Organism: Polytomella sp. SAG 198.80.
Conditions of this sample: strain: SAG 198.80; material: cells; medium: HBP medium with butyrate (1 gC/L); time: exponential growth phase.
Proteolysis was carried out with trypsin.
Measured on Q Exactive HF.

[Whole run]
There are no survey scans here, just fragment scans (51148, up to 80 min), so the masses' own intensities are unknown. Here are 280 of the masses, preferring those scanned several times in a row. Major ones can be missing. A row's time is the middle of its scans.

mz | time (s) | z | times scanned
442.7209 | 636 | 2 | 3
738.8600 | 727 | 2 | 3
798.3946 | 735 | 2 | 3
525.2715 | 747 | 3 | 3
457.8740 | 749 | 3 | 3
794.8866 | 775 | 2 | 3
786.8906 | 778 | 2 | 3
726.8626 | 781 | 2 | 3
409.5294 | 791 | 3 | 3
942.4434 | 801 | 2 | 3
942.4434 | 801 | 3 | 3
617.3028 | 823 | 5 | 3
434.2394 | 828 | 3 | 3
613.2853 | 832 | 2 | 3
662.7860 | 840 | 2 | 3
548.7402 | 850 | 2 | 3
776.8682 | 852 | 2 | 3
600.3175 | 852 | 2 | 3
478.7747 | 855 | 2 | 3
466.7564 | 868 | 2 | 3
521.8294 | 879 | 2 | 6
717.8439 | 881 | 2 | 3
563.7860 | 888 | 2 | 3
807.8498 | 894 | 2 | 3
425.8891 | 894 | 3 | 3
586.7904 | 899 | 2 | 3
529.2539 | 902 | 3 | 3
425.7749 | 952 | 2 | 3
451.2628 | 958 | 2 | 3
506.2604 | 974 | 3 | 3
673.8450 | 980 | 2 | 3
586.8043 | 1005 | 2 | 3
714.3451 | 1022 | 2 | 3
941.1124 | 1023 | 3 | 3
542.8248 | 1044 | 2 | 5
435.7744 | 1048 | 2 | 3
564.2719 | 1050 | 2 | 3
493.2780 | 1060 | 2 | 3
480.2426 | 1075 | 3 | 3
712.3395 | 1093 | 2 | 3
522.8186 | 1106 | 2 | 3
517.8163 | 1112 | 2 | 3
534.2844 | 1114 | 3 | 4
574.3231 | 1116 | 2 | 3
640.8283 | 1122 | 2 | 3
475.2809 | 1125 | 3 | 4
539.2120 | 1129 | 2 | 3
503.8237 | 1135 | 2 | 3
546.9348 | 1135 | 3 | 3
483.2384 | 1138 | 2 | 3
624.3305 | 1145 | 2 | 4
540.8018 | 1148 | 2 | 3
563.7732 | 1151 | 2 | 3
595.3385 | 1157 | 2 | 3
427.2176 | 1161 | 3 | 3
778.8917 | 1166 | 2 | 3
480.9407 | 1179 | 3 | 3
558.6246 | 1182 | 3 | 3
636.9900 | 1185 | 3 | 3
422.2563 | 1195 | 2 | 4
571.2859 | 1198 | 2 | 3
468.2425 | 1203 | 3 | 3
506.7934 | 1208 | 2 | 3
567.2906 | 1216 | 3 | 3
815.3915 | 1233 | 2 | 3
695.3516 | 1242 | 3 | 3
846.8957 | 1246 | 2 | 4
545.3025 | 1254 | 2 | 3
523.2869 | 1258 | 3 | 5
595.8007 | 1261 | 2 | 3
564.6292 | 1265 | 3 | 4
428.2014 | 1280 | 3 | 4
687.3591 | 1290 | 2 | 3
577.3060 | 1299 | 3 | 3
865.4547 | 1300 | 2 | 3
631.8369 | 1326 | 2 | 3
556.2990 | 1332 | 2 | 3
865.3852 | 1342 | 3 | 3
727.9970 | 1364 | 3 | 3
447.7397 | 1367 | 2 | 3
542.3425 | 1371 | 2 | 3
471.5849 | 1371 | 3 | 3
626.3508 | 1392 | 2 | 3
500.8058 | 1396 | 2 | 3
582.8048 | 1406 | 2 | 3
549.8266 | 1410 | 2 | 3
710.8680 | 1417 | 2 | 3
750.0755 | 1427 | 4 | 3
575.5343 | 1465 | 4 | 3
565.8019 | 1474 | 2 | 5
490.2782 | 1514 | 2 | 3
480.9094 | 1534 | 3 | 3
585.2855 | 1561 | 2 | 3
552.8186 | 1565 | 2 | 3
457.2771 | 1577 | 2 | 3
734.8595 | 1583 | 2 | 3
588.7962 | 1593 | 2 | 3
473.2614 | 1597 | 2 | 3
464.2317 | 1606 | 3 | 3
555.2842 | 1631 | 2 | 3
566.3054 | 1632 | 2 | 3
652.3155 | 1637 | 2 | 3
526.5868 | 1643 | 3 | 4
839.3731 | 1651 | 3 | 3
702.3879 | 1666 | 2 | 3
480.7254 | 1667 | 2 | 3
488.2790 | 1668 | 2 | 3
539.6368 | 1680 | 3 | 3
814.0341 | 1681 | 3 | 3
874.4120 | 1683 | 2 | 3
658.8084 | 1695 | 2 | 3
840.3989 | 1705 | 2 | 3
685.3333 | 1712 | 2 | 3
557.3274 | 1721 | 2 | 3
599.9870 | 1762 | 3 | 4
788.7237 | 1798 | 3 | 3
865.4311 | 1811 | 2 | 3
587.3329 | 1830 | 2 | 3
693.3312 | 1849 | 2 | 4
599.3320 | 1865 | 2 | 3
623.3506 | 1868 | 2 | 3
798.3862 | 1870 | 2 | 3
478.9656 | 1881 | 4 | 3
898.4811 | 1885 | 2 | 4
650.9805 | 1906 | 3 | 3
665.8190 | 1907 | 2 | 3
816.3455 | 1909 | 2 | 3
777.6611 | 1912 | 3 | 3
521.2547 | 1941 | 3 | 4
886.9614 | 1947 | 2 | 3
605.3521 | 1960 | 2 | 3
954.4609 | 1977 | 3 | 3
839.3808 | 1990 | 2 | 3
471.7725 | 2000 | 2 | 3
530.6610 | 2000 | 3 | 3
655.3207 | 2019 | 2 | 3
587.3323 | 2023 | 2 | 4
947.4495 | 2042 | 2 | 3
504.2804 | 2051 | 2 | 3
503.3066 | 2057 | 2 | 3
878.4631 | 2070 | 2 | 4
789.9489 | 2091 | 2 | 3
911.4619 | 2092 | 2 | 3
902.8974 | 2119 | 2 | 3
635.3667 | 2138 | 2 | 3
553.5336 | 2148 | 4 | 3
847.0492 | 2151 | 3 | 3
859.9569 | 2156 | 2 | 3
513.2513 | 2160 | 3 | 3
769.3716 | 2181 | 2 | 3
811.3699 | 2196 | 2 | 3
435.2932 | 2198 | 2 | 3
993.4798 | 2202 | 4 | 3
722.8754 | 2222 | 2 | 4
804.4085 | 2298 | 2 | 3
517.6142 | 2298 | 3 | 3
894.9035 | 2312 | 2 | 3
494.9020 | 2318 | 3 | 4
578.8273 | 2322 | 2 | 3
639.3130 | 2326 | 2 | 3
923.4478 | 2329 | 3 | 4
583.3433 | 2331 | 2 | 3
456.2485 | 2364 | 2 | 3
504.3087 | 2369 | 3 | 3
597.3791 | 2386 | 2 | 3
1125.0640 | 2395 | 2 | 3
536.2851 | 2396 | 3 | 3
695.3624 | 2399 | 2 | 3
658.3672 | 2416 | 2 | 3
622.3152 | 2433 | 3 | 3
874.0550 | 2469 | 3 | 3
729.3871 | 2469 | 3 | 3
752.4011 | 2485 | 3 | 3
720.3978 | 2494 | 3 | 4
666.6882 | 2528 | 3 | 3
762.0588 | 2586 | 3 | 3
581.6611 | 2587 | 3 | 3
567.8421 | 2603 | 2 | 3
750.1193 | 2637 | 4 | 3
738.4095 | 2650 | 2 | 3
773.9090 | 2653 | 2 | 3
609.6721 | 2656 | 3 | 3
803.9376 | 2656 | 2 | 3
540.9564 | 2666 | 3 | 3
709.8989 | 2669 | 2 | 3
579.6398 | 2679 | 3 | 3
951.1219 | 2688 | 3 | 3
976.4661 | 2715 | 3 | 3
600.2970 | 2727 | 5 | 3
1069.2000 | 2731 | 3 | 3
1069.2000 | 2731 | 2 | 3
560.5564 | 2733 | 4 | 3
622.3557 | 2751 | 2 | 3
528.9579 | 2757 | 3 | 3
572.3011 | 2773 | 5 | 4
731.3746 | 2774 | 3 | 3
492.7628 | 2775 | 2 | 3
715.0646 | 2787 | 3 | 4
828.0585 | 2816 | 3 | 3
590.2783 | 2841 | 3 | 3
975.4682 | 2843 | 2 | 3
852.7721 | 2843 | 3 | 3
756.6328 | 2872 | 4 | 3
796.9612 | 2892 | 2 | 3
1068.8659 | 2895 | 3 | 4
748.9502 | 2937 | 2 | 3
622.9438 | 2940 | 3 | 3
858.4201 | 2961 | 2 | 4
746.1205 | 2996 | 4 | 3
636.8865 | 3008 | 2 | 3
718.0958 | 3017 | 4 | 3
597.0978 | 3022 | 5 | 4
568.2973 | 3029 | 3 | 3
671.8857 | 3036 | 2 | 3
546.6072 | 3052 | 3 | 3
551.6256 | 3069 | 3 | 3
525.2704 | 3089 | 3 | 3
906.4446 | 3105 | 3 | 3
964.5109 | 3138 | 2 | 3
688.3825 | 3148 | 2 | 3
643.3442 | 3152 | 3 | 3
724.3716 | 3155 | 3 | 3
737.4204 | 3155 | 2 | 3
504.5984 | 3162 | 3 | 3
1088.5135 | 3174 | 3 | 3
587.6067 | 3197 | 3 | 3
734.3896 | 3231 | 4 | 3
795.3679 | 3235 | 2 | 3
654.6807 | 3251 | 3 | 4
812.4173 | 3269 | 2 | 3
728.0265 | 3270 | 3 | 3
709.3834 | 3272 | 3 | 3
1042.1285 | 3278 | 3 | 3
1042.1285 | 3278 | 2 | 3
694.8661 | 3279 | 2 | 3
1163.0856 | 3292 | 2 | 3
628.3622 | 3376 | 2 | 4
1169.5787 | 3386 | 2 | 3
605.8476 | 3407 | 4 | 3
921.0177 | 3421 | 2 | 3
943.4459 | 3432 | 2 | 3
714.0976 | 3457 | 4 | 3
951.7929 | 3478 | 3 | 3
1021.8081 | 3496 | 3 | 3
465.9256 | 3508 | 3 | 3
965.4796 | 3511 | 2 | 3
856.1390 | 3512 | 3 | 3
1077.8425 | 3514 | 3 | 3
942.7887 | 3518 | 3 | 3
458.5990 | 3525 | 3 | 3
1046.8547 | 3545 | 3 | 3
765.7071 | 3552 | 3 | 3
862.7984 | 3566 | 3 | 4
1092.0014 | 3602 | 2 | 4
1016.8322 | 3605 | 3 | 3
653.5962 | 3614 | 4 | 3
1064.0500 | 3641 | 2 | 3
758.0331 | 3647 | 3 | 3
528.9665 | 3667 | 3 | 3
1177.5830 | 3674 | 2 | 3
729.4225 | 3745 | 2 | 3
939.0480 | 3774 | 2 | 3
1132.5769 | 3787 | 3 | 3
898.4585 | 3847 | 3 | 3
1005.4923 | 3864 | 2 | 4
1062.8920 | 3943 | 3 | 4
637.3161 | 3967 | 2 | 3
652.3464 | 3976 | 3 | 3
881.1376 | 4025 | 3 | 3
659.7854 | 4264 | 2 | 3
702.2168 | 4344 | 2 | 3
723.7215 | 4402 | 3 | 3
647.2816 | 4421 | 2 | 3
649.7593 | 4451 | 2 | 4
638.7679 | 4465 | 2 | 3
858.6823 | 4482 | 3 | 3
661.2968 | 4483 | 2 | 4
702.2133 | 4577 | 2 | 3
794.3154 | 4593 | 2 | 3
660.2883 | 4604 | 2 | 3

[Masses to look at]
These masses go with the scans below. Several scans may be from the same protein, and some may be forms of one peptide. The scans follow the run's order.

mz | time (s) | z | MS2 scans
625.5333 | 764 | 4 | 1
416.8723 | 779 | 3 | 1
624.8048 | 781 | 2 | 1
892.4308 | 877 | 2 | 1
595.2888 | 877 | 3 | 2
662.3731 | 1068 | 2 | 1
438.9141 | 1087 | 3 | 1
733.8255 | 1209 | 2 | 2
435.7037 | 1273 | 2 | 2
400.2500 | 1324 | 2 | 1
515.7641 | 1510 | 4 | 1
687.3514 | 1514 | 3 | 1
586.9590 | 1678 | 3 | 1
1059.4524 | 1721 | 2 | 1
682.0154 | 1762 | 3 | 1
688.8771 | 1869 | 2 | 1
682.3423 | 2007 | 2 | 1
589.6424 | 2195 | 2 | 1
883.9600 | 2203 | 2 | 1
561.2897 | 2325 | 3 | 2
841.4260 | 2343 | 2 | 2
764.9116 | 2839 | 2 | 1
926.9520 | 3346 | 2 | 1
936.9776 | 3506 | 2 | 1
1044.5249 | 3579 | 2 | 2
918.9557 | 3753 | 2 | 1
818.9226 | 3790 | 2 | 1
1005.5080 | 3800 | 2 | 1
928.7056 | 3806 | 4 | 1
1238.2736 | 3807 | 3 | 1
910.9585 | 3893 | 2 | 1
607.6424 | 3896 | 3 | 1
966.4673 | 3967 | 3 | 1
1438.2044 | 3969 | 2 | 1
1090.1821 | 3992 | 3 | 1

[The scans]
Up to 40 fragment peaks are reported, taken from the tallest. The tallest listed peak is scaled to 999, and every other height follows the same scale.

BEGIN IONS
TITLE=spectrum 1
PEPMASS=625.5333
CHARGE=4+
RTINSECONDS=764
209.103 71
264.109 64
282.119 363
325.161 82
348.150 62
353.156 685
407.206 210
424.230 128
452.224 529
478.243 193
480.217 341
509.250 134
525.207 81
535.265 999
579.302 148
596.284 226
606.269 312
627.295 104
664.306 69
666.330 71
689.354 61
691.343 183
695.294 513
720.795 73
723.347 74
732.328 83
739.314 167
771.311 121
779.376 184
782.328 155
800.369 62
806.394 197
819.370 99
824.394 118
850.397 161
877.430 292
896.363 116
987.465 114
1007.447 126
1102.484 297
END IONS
Sequence: LAWHASGTYDKNTGTGGSC[+57.0215]GATMR - 99%
From: Cytochrome c peroxidase, mitochondrial (PPAR00522_LOCUS15961, A0A7S0V7B4, Polytomella parva)
Peak annotations:
209.103  internal-HA
348.150  y6(2+)
353.156  internal-HASG
407.206  y3
478.243  y4
535.265  y5
579.302  b5
664.306  b12-NH3(2+)
666.330  b6
695.294  y6
723.347  b7
782.328  y7
806.394  b8-H2O
824.394  b8
850.397  b17-H2O(2+)
896.363  y9
987.465  b9
1102.484  b10

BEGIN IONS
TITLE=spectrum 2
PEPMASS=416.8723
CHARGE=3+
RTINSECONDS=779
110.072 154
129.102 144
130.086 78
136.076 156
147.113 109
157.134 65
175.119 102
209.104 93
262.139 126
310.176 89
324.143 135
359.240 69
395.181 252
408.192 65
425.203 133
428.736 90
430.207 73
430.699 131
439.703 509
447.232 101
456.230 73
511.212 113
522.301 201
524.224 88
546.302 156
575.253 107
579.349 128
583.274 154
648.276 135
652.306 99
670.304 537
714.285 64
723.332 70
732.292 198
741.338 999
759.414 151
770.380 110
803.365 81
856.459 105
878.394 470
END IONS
Sequence: LAWHASGTYDK - 99%
From: Cytochrome c peroxidase, mitochondrial (PPAR00522_LOCUS15961, A0A7S0V7B4, Polytomella parva)
Peak annotations:
110.072  immonium H
129.102  y1-H2O
130.086  y1-NH3
136.076  immonium Y
147.113  y1
157.134  a2
209.104  internal-HA
262.139  y2
324.143  internal-WH
395.181  internal-AWH
425.203  y3
430.699  y8-H2O(2+)
439.703  y8(2+)
524.224  y9-NH3(2+)
583.274  y5
670.304  y6
723.332  y7-H2O
741.338  y7
878.394  y8

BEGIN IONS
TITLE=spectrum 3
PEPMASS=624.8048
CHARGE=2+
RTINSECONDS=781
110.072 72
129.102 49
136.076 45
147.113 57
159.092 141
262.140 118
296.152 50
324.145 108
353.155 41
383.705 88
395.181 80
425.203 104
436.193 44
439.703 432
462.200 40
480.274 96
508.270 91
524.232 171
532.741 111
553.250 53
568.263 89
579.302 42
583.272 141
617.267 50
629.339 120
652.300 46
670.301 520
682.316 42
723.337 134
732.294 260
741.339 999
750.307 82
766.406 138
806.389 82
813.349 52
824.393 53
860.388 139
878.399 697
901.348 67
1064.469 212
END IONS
The same neutral mass as scan 2, in a different charge state and at about the same time. Recurring here: scan 2's y1, y2, y3, y5, y6, y7, y8 and y8(2+).
Sequence: LAWHASGTYDK - 99%
From: Cytochrome c peroxidase, mitochondrial (PPAR00522_LOCUS15961, A0A7S0V7B4, Polytomella parva)
Peak annotations:
110.072  immonium H
129.102  y1-H2O
136.076  immonium Y
147.113  y1
159.092  immonium W
262.140  y2
296.152  internal-WH-CO
324.145  internal-WH
353.155  internal-HASG
395.181  internal-AWH
425.203  y3
439.703  y8(2+)
480.274  a4
508.270  b4
524.232  y9-NH3(2+)
532.741  y9(2+)
568.263  y10(2+)
579.302  b5
583.272  y5
652.300  y6-H2O
670.301  y6
723.337  y7-H2O
741.339  y7
806.389  b8-H2O
860.388  y8-H2O
878.399  y8
1064.469  y9

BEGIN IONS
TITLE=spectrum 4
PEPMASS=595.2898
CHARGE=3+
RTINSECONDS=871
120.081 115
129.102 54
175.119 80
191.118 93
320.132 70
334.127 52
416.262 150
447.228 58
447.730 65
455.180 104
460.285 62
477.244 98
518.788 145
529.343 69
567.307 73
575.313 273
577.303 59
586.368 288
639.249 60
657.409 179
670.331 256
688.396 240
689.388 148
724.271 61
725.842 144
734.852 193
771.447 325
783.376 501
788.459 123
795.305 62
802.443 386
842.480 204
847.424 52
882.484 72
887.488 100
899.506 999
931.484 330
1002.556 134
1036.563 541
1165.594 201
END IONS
Sequence: FAPEC[+71.0371]EHGANAGLAVAR - 90%
From: Cytochrome c peroxidase, mitochondrial (PPAR00522_LOCUS15961, A0A7S0V7B4, Polytomella parva)
Peak annotations:
120.081  immonium F
175.119  y1
191.118  a2
416.262  y4
518.788  y11(2+)
529.343  y5
586.368  y6
657.409  y7
670.331  y13(2+)
724.271  internal-PEC[+71.0371]EHG
725.842  y14-H2O(2+)
734.852  y14(2+)
771.447  y8
783.376  y15(2+)
842.480  y9
882.484  y10-NH3
899.506  y10
1036.563  y11
1165.594  y12

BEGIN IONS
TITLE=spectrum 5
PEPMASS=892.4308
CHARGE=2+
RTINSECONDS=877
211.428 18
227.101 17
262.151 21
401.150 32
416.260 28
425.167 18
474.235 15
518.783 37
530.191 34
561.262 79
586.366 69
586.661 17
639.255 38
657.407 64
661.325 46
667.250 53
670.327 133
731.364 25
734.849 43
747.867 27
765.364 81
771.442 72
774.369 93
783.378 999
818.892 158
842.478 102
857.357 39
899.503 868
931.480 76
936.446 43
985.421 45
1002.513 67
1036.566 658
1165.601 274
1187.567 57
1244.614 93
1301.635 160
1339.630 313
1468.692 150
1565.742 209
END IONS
The same neutral mass as scan 4, in a different charge state and at about the same time. Recurring here: scan 4's y9, y10, y11, y11(2+), y12, y13(2+), y14(2+) and y15(2+).
Sequence: FAPEC[+71.0371]EHGANAGLAVAR - 90%
From: Cytochrome c peroxidase, mitochondrial (PPAR00522_LOCUS15961, A0A7S0V7B4, Polytomella parva)
Peak annotations:
227.101  internal-PE
401.150  internal-PEC[+71.0371]
416.260  y4
518.783  y11(2+)
530.191  internal-PEC[+71.0371]E
586.366  y6
657.407  y7
661.325  y13-H2O(2+)
667.250  internal-PEC[+71.0371]EH
670.327  y13(2+)
734.849  y14(2+)
771.442  y8
774.369  y15-H2O(2+)
783.378  y15(2+)
818.892  y16(2+)
842.478  y9
899.503  y10
1036.566  y11
1165.601  y12
1468.692  y14
1565.742  y15

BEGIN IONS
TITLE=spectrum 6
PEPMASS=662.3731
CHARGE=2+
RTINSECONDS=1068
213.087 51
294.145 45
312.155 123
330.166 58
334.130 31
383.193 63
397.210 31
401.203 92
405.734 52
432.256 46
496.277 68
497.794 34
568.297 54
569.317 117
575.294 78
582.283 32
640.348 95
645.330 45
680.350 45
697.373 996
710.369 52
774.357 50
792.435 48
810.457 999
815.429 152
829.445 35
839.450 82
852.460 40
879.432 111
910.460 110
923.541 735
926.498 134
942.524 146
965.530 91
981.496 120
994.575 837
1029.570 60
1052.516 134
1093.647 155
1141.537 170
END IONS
Sequence: ETVALIGAHTVGR - 99%
From: Cytochrome c peroxidase, mitochondrial (PPAR00522_LOCUS15961, A0A7S0V7B4, Polytomella parva)
Peak annotations:
213.087  b2-H2O
312.155  b3-H2O
330.166  b3
383.193  b4-H2O
401.203  b4
405.734  y8(2+)
432.256  y4
496.277  b5-H2O
497.794  y10(2+)
569.317  y5
640.348  y6
680.350  y7-NH3
697.373  y7
810.457  y8
923.541  y9
994.575  y10
1093.647  y11

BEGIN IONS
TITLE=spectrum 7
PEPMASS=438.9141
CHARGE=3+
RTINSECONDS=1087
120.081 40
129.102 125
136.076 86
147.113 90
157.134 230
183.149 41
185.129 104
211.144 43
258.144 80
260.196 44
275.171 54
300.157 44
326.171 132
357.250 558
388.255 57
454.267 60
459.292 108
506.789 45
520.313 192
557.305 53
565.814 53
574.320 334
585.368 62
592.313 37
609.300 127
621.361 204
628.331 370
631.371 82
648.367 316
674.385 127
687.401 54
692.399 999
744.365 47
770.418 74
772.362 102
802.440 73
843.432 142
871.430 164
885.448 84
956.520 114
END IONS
Sequence: SSKPLDIDALQK - 99%
From: Cytochrome c peroxidase, mitochondrial (PPAR00522_LOCUS15961, A0A7S0V7B4, Polytomella parva)
Peak annotations:
129.102  y1-H2O
147.113  y1
258.144  y2-NH3
275.171  y2
300.157  internal-IDA
326.171  internal-PLD
388.255  y3
454.267  internal-KPLD
459.292  y4
506.789  y9(2+)
574.320  y5
628.331  b6
687.401  y6

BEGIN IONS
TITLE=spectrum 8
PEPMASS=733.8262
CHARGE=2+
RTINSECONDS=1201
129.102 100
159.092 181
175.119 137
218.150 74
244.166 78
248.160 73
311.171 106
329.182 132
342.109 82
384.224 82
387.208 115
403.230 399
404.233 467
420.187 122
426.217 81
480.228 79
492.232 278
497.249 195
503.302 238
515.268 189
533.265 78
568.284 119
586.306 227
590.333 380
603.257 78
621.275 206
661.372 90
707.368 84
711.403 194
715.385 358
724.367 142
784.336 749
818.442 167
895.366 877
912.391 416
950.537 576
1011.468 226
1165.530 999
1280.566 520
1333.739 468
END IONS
Sequence: WDGPVQYEDETK - 99%
From: Cytochrome c peroxidase, mitochondrial (PPAR00522_LOCUS15961, A0A7S0V7B4, Polytomella parva)
Peak annotations:
129.102  y1-H2O
159.092  immonium W
248.160  y2
492.232  y4
603.257  y5-H2O
621.275  y5
784.336  y6
895.366  y7-NH3
912.391  y7
1011.468  y8
1165.530  y10
1280.566  y11

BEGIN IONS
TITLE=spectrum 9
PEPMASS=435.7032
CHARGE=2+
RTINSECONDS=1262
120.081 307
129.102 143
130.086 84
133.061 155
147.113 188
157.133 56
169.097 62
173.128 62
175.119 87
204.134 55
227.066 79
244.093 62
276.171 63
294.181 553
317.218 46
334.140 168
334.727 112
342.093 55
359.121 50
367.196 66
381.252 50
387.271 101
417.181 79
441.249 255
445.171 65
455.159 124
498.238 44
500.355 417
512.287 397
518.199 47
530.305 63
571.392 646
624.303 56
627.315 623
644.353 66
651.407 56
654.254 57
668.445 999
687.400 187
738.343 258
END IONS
Sequence: DQDAFFK - 99%
From: Cytochrome c peroxidase, mitochondrial (PPAR00522_LOCUS15961, A0A7S0V7B4, Polytomella parva)
Peak annotations:
120.081  immonium F
129.102  y1-H2O
130.086  y1-NH3
147.113  y1
227.066  b2-NH3
244.093  b2
276.171  y2-H2O
294.181  y2
334.140  internal-DAF
342.093  b3-NH3
359.121  b3
441.249  y3
512.287  y4
627.315  y5
738.343  y6-NH3
Another precursor seems to contribute: VTPAIVIR/2 at m/z 434.78, with y1 175.119, y3 387.271, y4 500.355, y5 571.392, y6 668.445

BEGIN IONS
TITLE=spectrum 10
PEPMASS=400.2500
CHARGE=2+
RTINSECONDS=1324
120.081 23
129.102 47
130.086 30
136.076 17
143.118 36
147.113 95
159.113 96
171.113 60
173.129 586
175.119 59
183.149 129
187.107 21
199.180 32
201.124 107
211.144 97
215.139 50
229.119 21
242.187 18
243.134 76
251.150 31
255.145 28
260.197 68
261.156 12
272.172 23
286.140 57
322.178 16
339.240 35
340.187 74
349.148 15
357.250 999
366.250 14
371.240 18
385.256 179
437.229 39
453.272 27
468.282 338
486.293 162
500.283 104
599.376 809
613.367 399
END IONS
Sequence: SLLEPIK - 85%
From: Cytochrome c peroxidase, mitochondrial (PPAR00522_LOCUS15961, A0A7S0V7B4, Polytomella parva)
Peak annotations:
129.102  y1-H2O
130.086  y1-NH3
147.113  y1
173.129  a2
183.149  internal-PI-CO
201.124  b2
211.144  internal-PI
215.139  internal-LE-CO
242.187  y2-H2O
243.134  internal-LE
260.197  y2
322.178  internal-LEP-H2O
339.240  y3-H2O
340.187  internal-LEP
357.250  y3
453.272  internal-LLEP
468.282  y4-H2O
486.293  y4
599.376  y5

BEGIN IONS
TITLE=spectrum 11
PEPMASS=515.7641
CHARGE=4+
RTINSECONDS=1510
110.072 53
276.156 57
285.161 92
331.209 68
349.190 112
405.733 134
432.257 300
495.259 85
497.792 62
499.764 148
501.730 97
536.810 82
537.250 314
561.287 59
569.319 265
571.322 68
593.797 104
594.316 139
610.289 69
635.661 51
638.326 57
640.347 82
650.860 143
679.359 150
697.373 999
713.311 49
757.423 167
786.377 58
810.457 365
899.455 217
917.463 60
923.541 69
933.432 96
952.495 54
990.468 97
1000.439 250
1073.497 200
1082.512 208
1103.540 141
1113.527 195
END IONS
Against scan 6, this peptide measures about 736.30 Da heavier. Recurring here: that scan's y4, y5, y6, y7, y8, y8(2+), y9 and y10(2+).
Sequence: M[+15.9949]GFNDRETVALIGAHTVGR - 99%
From: Cytochrome c peroxidase, mitochondrial (PPAR00522_LOCUS15961, A0A7S0V7B4, Polytomella parva)
Peak annotations:
110.072  immonium H
276.156  y5-H2O(2+)
285.161  y5(2+)
331.209  y3
349.190  y7(2+)
405.733  y8(2+)
432.257  y4
497.792  y10(2+)
499.764  prec-CH4SO(4+)
569.319  y5
640.347  y6
679.359  y7-H2O
697.373  y7
810.457  y8
923.541  y9
1073.497  b10-CH4SO

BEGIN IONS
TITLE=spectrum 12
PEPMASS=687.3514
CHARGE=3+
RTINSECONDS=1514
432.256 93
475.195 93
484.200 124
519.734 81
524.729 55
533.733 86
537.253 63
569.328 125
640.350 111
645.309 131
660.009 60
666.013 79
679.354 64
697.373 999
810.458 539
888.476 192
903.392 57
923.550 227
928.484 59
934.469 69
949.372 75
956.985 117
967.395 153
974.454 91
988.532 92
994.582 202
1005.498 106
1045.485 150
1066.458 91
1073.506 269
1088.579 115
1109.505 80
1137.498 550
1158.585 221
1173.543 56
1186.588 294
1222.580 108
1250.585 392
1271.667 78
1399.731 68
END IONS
The same neutral mass as scan 11, at another charge and at about the same time. Recurring here: that scan's y4, y6, y7, y8 and y9.
Sequence: M[+15.9949]GFNDRETVALIGAHTVGR - 99%
From: Cytochrome c peroxidase, mitochondrial (PPAR00522_LOCUS15961, A0A7S0V7B4, Polytomella parva)
Peak annotations:
432.256  y4
475.195  b8-H2O(2+)
484.200  b8(2+)
524.729  b9-H2O(2+)
533.733  b9(2+)
640.350  y6
666.013  prec-CH4SO(3+)
679.354  y7-H2O
697.373  y7
810.458  y8
903.392  b8-CH4SO
923.550  y9
928.484  y17(2+)
934.469  b18-H2O(2+)
949.372  b8-H2O
967.395  b8
994.582  y10
1066.458  b9
1073.506  b10-CH4SO
1109.505  a10
1137.498  b10
1186.588  b11-CH4SO
1222.580  a11
1250.585  b11

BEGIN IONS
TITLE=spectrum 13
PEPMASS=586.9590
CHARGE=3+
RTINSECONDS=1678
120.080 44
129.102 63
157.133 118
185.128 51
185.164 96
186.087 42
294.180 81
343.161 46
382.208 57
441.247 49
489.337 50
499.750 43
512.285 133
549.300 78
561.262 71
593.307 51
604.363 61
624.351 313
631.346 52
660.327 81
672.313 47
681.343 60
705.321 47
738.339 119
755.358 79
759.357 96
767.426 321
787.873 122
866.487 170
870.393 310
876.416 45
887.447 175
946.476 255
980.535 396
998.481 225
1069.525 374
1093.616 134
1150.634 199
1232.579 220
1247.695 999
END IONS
Against scan 9, the neutral mass is about 888.46 Da heavier. Recurring here: that scan's y2, y3 and y4.
Sequence: AIVNEYAKDQDAFFK - 99%
From: Cytochrome c peroxidase, mitochondrial (PPAR00522_LOCUS15961, A0A7S0V7B4, Polytomella parva)
Peak annotations:
120.080  immonium F
129.102  y1-H2O
157.133  a2
185.128  b2
294.180  y2
343.161  internal-VNE
441.247  y3
499.750  y8(2+)
512.285  y4
672.313  y11-H2O(2+)
738.339  y12(2+)
755.358  y6
787.873  y13(2+)
870.393  y7
998.481  y8
1069.525  y9
1232.579  y10
Another precursor seems to contribute: VLNANPGINVYDITKK/3 at m/z 586.99, with y4 489.337, y5 604.363, y6 767.426, y8 980.535, y9 1093.616, y10 1150.634, y11 1247.695

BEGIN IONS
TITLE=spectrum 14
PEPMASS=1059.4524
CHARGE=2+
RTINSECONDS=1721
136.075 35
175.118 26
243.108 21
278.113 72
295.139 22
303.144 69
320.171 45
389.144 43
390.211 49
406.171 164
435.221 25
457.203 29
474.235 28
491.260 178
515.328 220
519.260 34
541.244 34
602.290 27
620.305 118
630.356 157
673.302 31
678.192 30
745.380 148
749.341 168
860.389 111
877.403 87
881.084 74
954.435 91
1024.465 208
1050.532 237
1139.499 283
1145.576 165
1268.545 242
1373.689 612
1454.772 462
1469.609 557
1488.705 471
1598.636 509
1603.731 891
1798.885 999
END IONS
Sequence: YNQLESNEDFQEETGWK via the M+1 peak - 99%
From: Transmembrane 9 superfamily member (PPAR00522_LOCUS17854, A0A7S0VFI0, Polytomella parva)
Peak annotations:
136.075  immonium Y
278.113  b2
389.144  b3-NH3
390.211  y3
406.171  b3
474.235  y4-NH3
491.260  y4
519.260  b4
602.290  y5-H2O
620.305  y5
749.341  y6
860.389  y7-NH3
877.403  y7
1024.465  y8
1139.499  y9
1268.545  y10
1469.609  y12
1598.636  y13

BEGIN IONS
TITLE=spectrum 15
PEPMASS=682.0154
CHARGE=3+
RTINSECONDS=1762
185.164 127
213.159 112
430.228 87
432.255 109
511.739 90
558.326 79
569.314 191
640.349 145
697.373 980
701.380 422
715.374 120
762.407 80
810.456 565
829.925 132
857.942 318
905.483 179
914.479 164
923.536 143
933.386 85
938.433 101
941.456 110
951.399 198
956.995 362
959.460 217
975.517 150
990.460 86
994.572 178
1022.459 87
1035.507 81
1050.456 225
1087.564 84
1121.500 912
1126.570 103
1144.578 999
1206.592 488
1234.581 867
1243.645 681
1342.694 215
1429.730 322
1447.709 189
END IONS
Against scan 11, this peptide measures about 16.00 Da lighter. Shared peaks include scan 11's y4, y5, y6, y7, y8 and y9.
Sequence: MGFNDRETVALIGAHTVGR - 99%
From: Cytochrome c peroxidase, mitochondrial (PPAR00522_LOCUS15961, A0A7S0V7B4, Polytomella parva)
Peak annotations:
432.255  y4
569.314  y5
640.349  y6
697.373  y7
810.456  y8
923.536  y9
933.386  b8-H2O
951.399  b8
956.995  y18(2+)
994.572  y10
1050.456  b9
1121.500  b10
1206.592  a11
1234.581  b11

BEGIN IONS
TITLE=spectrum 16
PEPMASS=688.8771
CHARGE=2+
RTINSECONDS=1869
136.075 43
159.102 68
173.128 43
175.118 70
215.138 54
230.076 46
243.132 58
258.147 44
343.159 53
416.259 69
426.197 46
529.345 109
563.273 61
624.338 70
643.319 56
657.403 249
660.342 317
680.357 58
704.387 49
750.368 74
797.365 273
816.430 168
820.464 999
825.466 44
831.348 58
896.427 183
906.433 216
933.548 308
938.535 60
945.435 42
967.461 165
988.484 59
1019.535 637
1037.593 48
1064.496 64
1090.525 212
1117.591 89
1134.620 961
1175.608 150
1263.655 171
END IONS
Sequence: IENSLYQIQIR - 99%
From: Transmembrane 9 superfamily member (PPAR00522_LOCUS17854, A0A7S0VFI0, Polytomella parva)
Peak annotations:
136.075  immonium Y
175.118  y1
215.138  a2
243.132  b2
416.259  y3
426.197  b4-H2O
529.345  y4
657.403  y5
680.357  prec-NH3(2+)
820.464  y6
933.548  y7
1117.591  y9-NH3
1134.620  y9
1263.655  y10

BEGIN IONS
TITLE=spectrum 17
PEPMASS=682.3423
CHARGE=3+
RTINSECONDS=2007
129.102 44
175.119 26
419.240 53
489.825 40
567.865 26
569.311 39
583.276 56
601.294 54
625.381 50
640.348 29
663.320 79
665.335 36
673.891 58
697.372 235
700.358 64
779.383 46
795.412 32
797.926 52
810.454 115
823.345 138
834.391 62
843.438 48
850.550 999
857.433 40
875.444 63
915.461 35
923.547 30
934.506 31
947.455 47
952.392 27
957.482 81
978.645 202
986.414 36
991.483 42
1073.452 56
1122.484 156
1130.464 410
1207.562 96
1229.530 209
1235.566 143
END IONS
Against scan 15, this peptide measures about 0.98 Da heavier. Recurring here: scan 15's y5, y6, y7, y8 and y9. Moved by the same mass, divided by the ion's charge: that scan's b8 to 952.392, b10 to 1122.484, b11 to 1235.566, y18(2+) to 957.482.
Sequence: MGFN[+0.9840]DRETVALIGAHTVGR - 95%
From: Cytochrome c peroxidase, mitochondrial (PPAR00522_LOCUS15961, A0A7S0V7B4, Polytomella parva)
Peak annotations:
175.119  y1
569.311  y5
640.348  y6
697.372  y7
797.926  y15(2+)
810.454  y8
923.547  y9
952.392  b8
957.482  y18(2+)
1122.484  b10
1235.566  b11

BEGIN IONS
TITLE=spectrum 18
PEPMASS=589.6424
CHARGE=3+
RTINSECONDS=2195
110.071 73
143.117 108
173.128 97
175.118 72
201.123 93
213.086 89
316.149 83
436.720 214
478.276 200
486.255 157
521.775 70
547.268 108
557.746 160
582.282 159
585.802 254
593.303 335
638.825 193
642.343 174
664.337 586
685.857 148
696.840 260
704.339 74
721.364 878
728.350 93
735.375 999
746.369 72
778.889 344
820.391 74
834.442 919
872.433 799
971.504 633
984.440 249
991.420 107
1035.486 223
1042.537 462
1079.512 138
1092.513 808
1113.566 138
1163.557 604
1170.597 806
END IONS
Sequence: LPDASLGAAHIQDVFGR - 99%
From: Cytochrome c peroxidase, mitochondrial (PPAR00522_LOCUS15961, A0A7S0V7B4, Polytomella parva)
Peak annotations:
110.071  immonium H
173.128  internal-SL-CO
175.118  y1
201.123  internal-SL
213.086  internal-PD
478.276  y4
486.255  y8(2+)
521.775  y9(2+)
585.802  y11(2+)
593.303  y5
642.343  y12(2+)
685.857  y13(2+)
704.339  y6-NH3
721.364  y6
778.889  y15(2+)
834.442  y7
971.504  y8
1042.537  y9
1113.566  y10
1170.597  y11

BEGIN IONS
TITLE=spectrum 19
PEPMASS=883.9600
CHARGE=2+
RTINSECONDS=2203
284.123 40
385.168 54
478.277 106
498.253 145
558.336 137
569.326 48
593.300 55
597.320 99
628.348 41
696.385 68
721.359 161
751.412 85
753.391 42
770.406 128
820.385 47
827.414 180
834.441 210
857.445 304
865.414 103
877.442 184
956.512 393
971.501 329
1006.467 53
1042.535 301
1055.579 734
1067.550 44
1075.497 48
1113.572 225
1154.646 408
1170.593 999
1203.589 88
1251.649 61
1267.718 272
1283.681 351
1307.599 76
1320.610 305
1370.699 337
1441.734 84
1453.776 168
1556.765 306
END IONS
Same neutral mass as scan 18, in a different charge state and at about the same time. Shared peaks include scan 18's y4, y5, y6, y7, y8, y9, y10 and y11.
Sequence: LPDASLGAAHIQDVFGR - 99%
From: Cytochrome c peroxidase, mitochondrial (PPAR00522_LOCUS15961, A0A7S0V7B4, Polytomella parva)
Peak annotations:
284.123  internal-PDA
478.277  y4
569.326  a6
593.300  y5
597.320  b6
721.359  y6
827.414  y16(2+)
834.441  y7
971.501  y8
1042.535  y9
1113.572  y10
1170.593  y11
1283.681  y12
1370.699  y13
1441.734  y14
1556.765  y15

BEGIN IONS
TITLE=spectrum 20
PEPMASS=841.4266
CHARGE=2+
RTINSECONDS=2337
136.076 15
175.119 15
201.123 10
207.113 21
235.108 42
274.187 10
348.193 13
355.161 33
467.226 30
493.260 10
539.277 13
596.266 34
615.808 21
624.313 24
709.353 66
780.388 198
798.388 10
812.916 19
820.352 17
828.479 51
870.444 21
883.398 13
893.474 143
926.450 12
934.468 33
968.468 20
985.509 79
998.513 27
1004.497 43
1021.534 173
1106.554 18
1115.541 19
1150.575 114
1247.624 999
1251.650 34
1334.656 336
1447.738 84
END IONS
Sequence: YALSPEQIAIEYER - 99%
From: Cytochrome c peroxidase, mitochondrial (PPAR00522_LOCUS15961, A0A7S0V7B4, Polytomella parva)
Peak annotations:
136.076  immonium Y
175.119  y1
201.123  internal-LS
207.113  a2
235.108  b2
348.193  b3
355.161  internal-PEQ
467.226  y3
596.266  y4
615.808  y10-NH3(2+)
624.313  y10(2+)
709.353  y5
780.388  y6
893.474  y7
1004.497  y8-NH3
1021.534  y8
1150.575  y9
1247.624  y10
1334.656  y11
1447.738  y12

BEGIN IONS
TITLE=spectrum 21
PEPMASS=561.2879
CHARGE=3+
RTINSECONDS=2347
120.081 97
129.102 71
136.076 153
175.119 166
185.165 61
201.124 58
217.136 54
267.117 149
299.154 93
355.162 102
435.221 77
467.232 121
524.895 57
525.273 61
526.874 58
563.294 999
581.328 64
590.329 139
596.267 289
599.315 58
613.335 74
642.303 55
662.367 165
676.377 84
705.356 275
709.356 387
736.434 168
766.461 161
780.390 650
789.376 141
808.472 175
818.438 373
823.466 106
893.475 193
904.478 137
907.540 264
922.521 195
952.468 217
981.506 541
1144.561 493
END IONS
Same neutral mass as scan 20, in a different charge state and at about the same time. Recurring here: that scan's y1, y3, y4, y5, y6 and y7.
Sequence: YALSPEQIAIEYER - 99%
From: Cytochrome c peroxidase, mitochondrial (PPAR00522_LOCUS15961, A0A7S0V7B4, Polytomella parva)
Peak annotations:
136.076  immonium Y
175.119  y1
355.162  internal-PEQ
435.221  b4
467.232  y3
596.267  y4
709.356  y5
780.390  y6
789.376  b7
893.475  y7

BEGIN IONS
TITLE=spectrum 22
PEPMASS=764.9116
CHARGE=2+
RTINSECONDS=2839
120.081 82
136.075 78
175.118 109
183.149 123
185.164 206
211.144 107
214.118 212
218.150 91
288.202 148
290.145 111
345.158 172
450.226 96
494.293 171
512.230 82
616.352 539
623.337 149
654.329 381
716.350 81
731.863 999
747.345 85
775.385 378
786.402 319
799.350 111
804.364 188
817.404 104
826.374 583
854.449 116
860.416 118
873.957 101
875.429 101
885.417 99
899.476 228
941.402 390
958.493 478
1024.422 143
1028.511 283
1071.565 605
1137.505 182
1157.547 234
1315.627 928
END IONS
Sequence: VNMILDNLPVAMAK - 90%
From: Transmembrane 9 superfamily member (PPAR00522_LOCUS17854, A0A7S0VFI0, Polytomella parva)
Peak annotations:
214.118  b2
218.150  y2
345.158  b3
616.352  y6
958.493  y9

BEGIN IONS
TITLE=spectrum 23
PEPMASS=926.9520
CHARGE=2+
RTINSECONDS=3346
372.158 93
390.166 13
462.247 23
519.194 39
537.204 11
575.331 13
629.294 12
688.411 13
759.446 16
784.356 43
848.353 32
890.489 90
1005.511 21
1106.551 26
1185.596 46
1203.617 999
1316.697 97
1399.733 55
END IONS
Sequence: ELM[+15.9949]M[+15.9949]LPTDMALLWTR - 99%
From: Cytochrome c peroxidase, mitochondrial (PPAR00522_LOCUS15961, A0A7S0V7B4, Polytomella parva)
Peak annotations:
372.158  b3-H2O
390.166  b3
462.247  y3
519.194  b4-H2O
537.204  b4
575.331  y4
629.294  internal-PTDMAL
688.411  y5
759.446  y6
890.489  y7
1005.511  y8
1106.551  y9
1185.596  y10-H2O
1203.617  y10
1316.697  y11
1399.733  y12-CH4SO

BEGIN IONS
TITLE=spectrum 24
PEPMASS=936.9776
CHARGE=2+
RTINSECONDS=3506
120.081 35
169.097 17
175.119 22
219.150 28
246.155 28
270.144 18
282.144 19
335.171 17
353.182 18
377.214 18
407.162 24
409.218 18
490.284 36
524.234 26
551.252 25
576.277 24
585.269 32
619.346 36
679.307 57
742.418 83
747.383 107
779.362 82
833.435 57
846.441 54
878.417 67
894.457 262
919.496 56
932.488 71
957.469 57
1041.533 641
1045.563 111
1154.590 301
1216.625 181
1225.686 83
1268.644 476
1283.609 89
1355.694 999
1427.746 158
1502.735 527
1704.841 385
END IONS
Sequence: APTTFSNLFFQELTTR - 99%
From: Cytochrome c peroxidase, mitochondrial (PPAR00522_LOCUS15961, A0A7S0V7B4, Polytomella parva)
Peak annotations:
120.081  immonium F
169.097  b2
175.119  y1
270.144  b3
353.182  b4-H2O
377.214  y3
619.346  y5
894.457  y7
1041.533  y8
1268.644  y10
1355.694  y11
1502.735  y12
1704.841  y14

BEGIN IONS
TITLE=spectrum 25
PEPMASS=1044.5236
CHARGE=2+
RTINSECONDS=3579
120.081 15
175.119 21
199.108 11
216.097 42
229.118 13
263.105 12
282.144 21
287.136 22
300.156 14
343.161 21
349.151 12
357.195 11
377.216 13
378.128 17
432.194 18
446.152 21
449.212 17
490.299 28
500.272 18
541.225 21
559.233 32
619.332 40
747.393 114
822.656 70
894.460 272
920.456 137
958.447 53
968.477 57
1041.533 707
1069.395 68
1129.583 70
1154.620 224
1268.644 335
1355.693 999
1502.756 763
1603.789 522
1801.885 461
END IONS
Relative to scan 24, the neutral mass is about 215.09 Da heavier. Shared peaks include scan 24's y1, y3, y5, y7, y8, y10, y11 and y12.
Sequence: TNAPTTFSNLFFQELTTR - 99%
From: Cytochrome c peroxidase, mitochondrial (PPAR00522_LOCUS15961, A0A7S0V7B4, Polytomella parva)
Peak annotations:
120.081  immonium F
175.119  y1
199.108  internal-PT
216.097  b2
282.144  internal-PTT-H2O
287.136  b3
300.156  internal-PTT
349.151  internal-FSN
377.216  y3
490.299  y4
619.332  y5
747.393  y6
894.460  y7
1041.533  y8
1154.620  y9
1268.644  y10
1355.693  y11
1502.756  y12
1603.789  y13
1801.885  y15

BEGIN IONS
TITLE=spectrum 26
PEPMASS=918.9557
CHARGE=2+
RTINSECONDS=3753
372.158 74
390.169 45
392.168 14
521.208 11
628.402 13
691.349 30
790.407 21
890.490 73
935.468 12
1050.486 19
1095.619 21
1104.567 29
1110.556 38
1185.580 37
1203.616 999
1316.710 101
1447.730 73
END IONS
Against scan 23, this peptide measures about 15.99 Da lighter. Recurring here: that scan's b3, y7, y10 and y11. Moved by the same mass: scan 23's b4 to 521.208.
Sequence: ELM[+15.9949]MLPTDMALLWTR - 90%
From: Cytochrome c peroxidase, mitochondrial (PPAR00522_LOCUS15961, A0A7S0V7B4, Polytomella parva)
Peak annotations:
372.158  b3-H2O
390.169  b3
392.168  internal-LM[+15.9949]M
521.208  b4
890.490  y7
1203.616  y10
1316.710  y11
1447.730  y12

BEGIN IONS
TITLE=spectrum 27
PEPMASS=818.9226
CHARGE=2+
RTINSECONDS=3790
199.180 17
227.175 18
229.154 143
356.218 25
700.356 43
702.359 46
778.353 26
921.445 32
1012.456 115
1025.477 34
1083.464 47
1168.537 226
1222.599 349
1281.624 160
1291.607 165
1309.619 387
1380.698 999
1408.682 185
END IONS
Sequence: LLELGVSFPEDSVPL plus a sodium ion in place of a proton (+21.982 Da), site not determined - 90%
From: Cytochrome c peroxidase, mitochondrial (PPAR00522_LOCUS15961, A0A7S0V7B4, Polytomella parva)
Peak annotations:
199.180  a2
227.175  b2
229.154  y2
356.218  b3
778.353  y7
1012.456  y9
1168.537  y11
1222.599  b11
1281.624  y12
1291.607  b12-H2O
1309.619  b12
1380.698  a13
1408.682  b13

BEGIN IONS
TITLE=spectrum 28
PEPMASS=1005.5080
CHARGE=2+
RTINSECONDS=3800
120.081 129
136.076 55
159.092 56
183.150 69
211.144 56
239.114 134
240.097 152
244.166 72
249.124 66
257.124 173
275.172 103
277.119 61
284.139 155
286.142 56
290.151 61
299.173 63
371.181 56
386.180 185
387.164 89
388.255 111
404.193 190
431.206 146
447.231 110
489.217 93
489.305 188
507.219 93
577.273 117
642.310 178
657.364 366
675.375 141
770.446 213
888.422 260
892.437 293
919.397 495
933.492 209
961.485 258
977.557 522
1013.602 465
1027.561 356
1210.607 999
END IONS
Sequence: QQFPWISYGDLWTLAGK - 90%
From: Cytochrome c peroxidase, mitochondrial (PPAR00522_LOCUS15961, A0A7S0V7B4, Polytomella parva)
Peak annotations:
120.081  immonium F
136.076  immonium Y
159.092  immonium W
239.114  b2-H2O
240.097  b2-NH3
257.124  b2
275.172  y3
284.139  internal-PW
286.142  internal-GDL
386.180  b3-H2O
387.164  b3-NH3
388.255  y4
404.193  b3
431.206  internal-FPW
489.305  y5
657.364  y6-H2O
675.375  y6
770.446  y7-H2O
1210.607  y11

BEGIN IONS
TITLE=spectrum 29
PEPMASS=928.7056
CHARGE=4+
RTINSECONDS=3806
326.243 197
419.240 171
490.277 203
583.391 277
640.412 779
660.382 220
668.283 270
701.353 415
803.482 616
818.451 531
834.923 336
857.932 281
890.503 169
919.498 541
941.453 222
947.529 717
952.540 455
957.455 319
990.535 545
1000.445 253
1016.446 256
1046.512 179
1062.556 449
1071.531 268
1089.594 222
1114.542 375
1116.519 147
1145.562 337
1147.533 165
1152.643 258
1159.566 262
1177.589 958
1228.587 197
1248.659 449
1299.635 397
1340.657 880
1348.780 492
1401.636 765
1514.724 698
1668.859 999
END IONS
Sequence: KDPVKDYEAVANAIAEVLDNSEYDDGSYGPVLVR - 90%
From: Cytochrome c peroxidase, mitochondrial (PPAR00522_LOCUS15961, A0A7S0V7B4, Polytomella parva)
Peak annotations:
583.391  y5
640.412  y6
701.353  b13(2+)
803.482  y7
857.932  b16(2+)
890.503  y8
941.453  b26(3+)
947.529  y9
957.455  b8-H2O
1046.512  b9
1062.556  y10
1145.562  b10
1147.533  y21-NH3(2+)
1159.566  y11-H2O
1177.589  y11
1340.657  y12

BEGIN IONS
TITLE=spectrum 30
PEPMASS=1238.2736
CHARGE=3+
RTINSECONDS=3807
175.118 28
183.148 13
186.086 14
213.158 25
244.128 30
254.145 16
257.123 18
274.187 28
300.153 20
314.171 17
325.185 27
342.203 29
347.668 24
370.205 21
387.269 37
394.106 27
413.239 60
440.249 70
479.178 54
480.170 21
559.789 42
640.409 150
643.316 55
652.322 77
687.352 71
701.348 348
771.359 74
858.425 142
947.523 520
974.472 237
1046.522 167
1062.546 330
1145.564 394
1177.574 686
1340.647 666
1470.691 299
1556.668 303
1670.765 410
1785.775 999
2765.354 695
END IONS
Sequence: KDPVKDYEAVANAIAEVLDNSEYDDGSYGPVLVR via the M+1 peak - 85%
From: Cytochrome c peroxidase, mitochondrial (PPAR00522_LOCUS15961, A0A7S0V7B4, Polytomella parva)
Peak annotations:
175.118  y1
186.086  internal-AN
213.158  internal-VL
244.128  b2
257.123  internal-ANA
274.187  y2
300.153  internal-EAV
314.171  internal-IAE
342.203  internal-EVL
370.205  internal-ANAI
387.269  y3
413.239  internal-IAEV
440.249  b4
479.178  internal-DYEA
640.409  y6
701.348  b13(2+)
947.523  y9
1046.522  b9
1062.546  y10
1145.564  b10
1177.574  y11
1340.647  y12
1556.668  b29-NH3(2+)
1670.765  y15
1785.775  y16

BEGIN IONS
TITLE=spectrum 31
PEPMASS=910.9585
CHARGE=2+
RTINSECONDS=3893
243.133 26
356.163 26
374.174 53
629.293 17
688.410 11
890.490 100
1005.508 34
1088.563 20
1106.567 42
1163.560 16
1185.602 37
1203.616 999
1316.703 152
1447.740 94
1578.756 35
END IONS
Against scan 26, this peptide measures about 15.99 Da lighter. The peaks in common include that scan's y7, y10, y11 and y12. Moved by the same mass: scan 26's b3 to 374.174.
Sequence: ELMMLPTDMALLWTR - 99%
From: Cytochrome c peroxidase, mitochondrial (PPAR00522_LOCUS15961, A0A7S0V7B4, Polytomella parva)
Peak annotations:
243.133  b2
356.163  b3-H2O
374.174  b3
629.293  internal-PTDMAL
688.410  y5
890.490  y7
1005.508  y8
1088.563  y9-H2O
1106.567  y9
1185.602  y10-H2O
1203.616  y10
1316.703  y11
1447.740  y12

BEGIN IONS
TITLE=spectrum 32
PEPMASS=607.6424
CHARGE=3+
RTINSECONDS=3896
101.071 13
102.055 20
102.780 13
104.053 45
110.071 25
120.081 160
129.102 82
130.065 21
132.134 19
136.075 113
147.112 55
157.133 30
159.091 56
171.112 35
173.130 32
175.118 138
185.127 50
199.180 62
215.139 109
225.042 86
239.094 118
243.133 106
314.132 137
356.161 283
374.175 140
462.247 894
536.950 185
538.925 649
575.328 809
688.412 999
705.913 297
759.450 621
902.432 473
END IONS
The same neutral mass as scan 31, at another charge and at about the same time. The peaks in common include scan 31's b2, b3 and y5.
Sequence: ELMMLPTDMALLWTR - 99%
From: Cytochrome c peroxidase, mitochondrial (PPAR00522_LOCUS15961, A0A7S0V7B4, Polytomella parva)
Peak annotations:
102.055  a1
104.053  immonium M
157.133  internal-AL-CO
159.091  immonium W
175.118  y1
185.127  internal-AL
215.139  a2
243.133  b2
314.132  internal-PTD
356.161  b3-H2O
374.175  b3
462.247  y3
575.328  y4
688.412  y5
759.450  y6

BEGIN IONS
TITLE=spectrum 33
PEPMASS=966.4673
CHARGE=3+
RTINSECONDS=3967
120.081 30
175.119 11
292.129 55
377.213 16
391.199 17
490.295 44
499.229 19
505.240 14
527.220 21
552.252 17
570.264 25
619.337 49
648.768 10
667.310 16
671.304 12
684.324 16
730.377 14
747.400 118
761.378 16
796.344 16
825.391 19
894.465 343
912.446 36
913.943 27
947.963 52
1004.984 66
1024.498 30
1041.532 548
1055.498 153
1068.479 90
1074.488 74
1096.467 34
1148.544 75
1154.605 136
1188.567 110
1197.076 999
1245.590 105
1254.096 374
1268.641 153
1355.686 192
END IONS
Sequence: no reliable match

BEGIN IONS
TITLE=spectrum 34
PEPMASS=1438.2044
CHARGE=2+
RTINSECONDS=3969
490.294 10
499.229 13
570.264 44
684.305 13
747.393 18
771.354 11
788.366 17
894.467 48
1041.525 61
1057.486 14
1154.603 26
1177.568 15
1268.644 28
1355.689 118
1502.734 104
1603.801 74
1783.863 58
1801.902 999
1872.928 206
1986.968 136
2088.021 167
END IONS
Against scan 25, this peptide measures about 787.36 Da heavier. Shared peaks include scan 25's y7, y8, y9, y10, y11, y12, y13 and y15.
Sequence: SGFVNPWTNAPTTFSNLFFQELTTR - 99%
From: Cytochrome c peroxidase, mitochondrial (PPAR00522_LOCUS15961, A0A7S0V7B4, Polytomella parva)
Peak annotations:
490.294  y4
499.229  internal-NPWT
570.264  internal-PWTNA
747.393  y6
788.366  b7
894.467  y7
1041.525  y8
1154.603  y9
1177.568  y20-NH3(2+)
1268.644  y10
1355.689  y11
1502.734  y12
1603.801  y13
1783.863  y15-H2O
1801.902  y15
1872.928  y16
1986.968  y17
2088.021  y18

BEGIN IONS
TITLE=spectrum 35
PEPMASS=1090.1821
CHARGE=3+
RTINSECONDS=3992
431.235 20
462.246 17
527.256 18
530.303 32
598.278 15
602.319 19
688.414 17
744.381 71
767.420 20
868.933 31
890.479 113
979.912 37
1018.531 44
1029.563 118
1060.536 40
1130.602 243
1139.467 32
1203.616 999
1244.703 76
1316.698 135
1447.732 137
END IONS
Against scan 31, the neutral mass is about 1447.62 Da heavier. The peaks in common include scan 31's y5, y7, y10, y11 and y12.
Sequence: WDGPVQYEDETKELMMLPTDMALLWTR - 60%
From: Cytochrome c peroxidase, mitochondrial (PPAR00522_LOCUS15961, A0A7S0V7B4, Polytomella parva), if the peptide is right
Peak annotations:
462.246  y3
602.319  y10(2+)
688.414  y5
890.479  y7
1203.616  y10
1316.698  y11
1447.732  y12

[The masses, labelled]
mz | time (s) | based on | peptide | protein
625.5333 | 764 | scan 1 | LAWHASGTYDKNTGTGGSC[+57.0215]GATMR | Cytochrome c peroxidase, mitochondrial (A0A7S0V7B4)
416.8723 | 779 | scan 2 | LAWHASGTYDK | Cytochrome c peroxidase, mitochondrial (A0A7S0V7B4)
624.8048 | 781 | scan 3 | LAWHASGTYDK | Cytochrome c peroxidase, mitochondrial (A0A7S0V7B4)
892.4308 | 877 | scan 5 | FAPEC[+71.0371]EHGANAGLAVAR | Cytochrome c peroxidase, mitochondrial (A0A7S0V7B4)
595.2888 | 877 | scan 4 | FAPEC[+71.0371]EHGANAGLAVAR | Cytochrome c peroxidase, mitochondrial (A0A7S0V7B4)
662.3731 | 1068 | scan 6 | ETVALIGAHTVGR | Cytochrome c peroxidase, mitochondrial (A0A7S0V7B4)
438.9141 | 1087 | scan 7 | SSKPLDIDALQK | Cytochrome c peroxidase, mitochondrial (A0A7S0V7B4)
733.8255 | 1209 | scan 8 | WDGPVQYEDETK | Cytochrome c peroxidase, mitochondrial (A0A7S0V7B4)
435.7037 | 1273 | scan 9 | DQDAFFK | Cytochrome c peroxidase, mitochondrial (A0A7S0V7B4)
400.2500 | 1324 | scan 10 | SLLEPIK | Cytochrome c peroxidase, mitochondrial (A0A7S0V7B4)
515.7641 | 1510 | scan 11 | M[+15.9949]GFNDRETVALIGAHTVGR | Cytochrome c peroxidase, mitochondrial (A0A7S0V7B4)
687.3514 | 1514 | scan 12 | M[+15.9949]GFNDRETVALIGAHTVGR | Cytochrome c peroxidase, mitochondrial (A0A7S0V7B4)
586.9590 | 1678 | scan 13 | AIVNEYAKDQDAFFK | Cytochrome c peroxidase, mitochondrial (A0A7S0V7B4)
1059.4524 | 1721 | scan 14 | YNQLESNEDFQEETGWK via the M+1 peak | Transmembrane 9 superfamily member (A0A7S0VFI0)
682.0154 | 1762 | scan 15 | MGFNDRETVALIGAHTVGR | Cytochrome c peroxidase, mitochondrial (A0A7S0V7B4)
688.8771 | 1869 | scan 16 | IENSLYQIQIR | Transmembrane 9 superfamily member (A0A7S0VFI0)
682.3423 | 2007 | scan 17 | MGFN[+0.9840]DRETVALIGAHTVGR | Cytochrome c peroxidase, mitochondrial (A0A7S0V7B4)
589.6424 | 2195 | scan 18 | LPDASLGAAHIQDVFGR | Cytochrome c peroxidase, mitochondrial (A0A7S0V7B4)
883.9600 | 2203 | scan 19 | LPDASLGAAHIQDVFGR | Cytochrome c peroxidase, mitochondrial (A0A7S0V7B4)
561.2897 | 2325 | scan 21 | YALSPEQIAIEYER | Cytochrome c peroxidase, mitochondrial (A0A7S0V7B4)
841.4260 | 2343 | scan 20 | YALSPEQIAIEYER | Cytochrome c peroxidase, mitochondrial (A0A7S0V7B4)
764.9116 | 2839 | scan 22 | VNMILDNLPVAMAK | Transmembrane 9 superfamily member (A0A7S0VFI0)
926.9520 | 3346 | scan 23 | ELM[+15.9949]M[+15.9949]LPTDMALLWTR | Cytochrome c peroxidase, mitochondrial (A0A7S0V7B4)
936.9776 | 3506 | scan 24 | APTTFSNLFFQELTTR | Cytochrome c peroxidase, mitochondrial (A0A7S0V7B4)
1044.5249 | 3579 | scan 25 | TNAPTTFSNLFFQELTTR | Cytochrome c peroxidase, mitochondrial (A0A7S0V7B4)
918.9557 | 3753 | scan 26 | ELM[+15.9949]MLPTDMALLWTR | Cytochrome c peroxidase, mitochondrial (A0A7S0V7B4)
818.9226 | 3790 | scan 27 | LLELGVSFPEDSVPL with a sodium ion in place of a proton (+21.982 Da) (unlocalised) | Cytochrome c peroxidase, mitochondrial (A0A7S0V7B4)
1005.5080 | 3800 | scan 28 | QQFPWISYGDLWTLAGK | Cytochrome c peroxidase, mitochondrial (A0A7S0V7B4)
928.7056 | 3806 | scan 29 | KDPVKDYEAVANAIAEVLDNSEYDDGSYGPVLVR | Cytochrome c peroxidase, mitochondrial (A0A7S0V7B4)
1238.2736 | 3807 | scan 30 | KDPVKDYEAVANAIAEVLDNSEYDDGSYGPVLVR via the M+1 peak | Cytochrome c peroxidase, mitochondrial (A0A7S0V7B4)
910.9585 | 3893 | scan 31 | ELMMLPTDMALLWTR | Cytochrome c peroxidase, mitochondrial (A0A7S0V7B4)
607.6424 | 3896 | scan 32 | ELMMLPTDMALLWTR | Cytochrome c peroxidase, mitochondrial (A0A7S0V7B4)
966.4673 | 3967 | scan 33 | unlabelled | -
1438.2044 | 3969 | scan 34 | SGFVNPWTNAPTTFSNLFFQELTTR | Cytochrome c peroxidase, mitochondrial (A0A7S0V7B4)
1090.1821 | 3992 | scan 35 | WDGPVQYEDETKELMMLPTDMALLWTR (uncertain) | Cytochrome c peroxidase, mitochondrial (A0A7S0V7B4), if the peptide is right

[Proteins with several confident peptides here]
- Scans 1, 2, 3, 4, 5, 6, 7, 8, 9, 10, 11, 12, 13, 15, 17, 18, 19, 20, 21, 23, 24, 25, 26, 27, 28, 29, 30, 31, 32 and 34: 19 peptides of Cytochrome c peroxidase, mitochondrial (PPAR00522_LOCUS15961, A0A7S0V7B4, Polytomella parva). These scans cover residues 48-61, 90-200, 232-267, 273-297, 304-330, 334-348 and 357-371 of its 371 residues. Scan 35 may belong here too.
- Scans 14, 16 and 22: 3 peptides of Transmembrane 9 superfamily member (PPAR00522_LOCUS17854, A0A7S0VFI0, Polytomella parva). These scans cover residues 83-93, 125-138 and 310-326 of its 640 residues.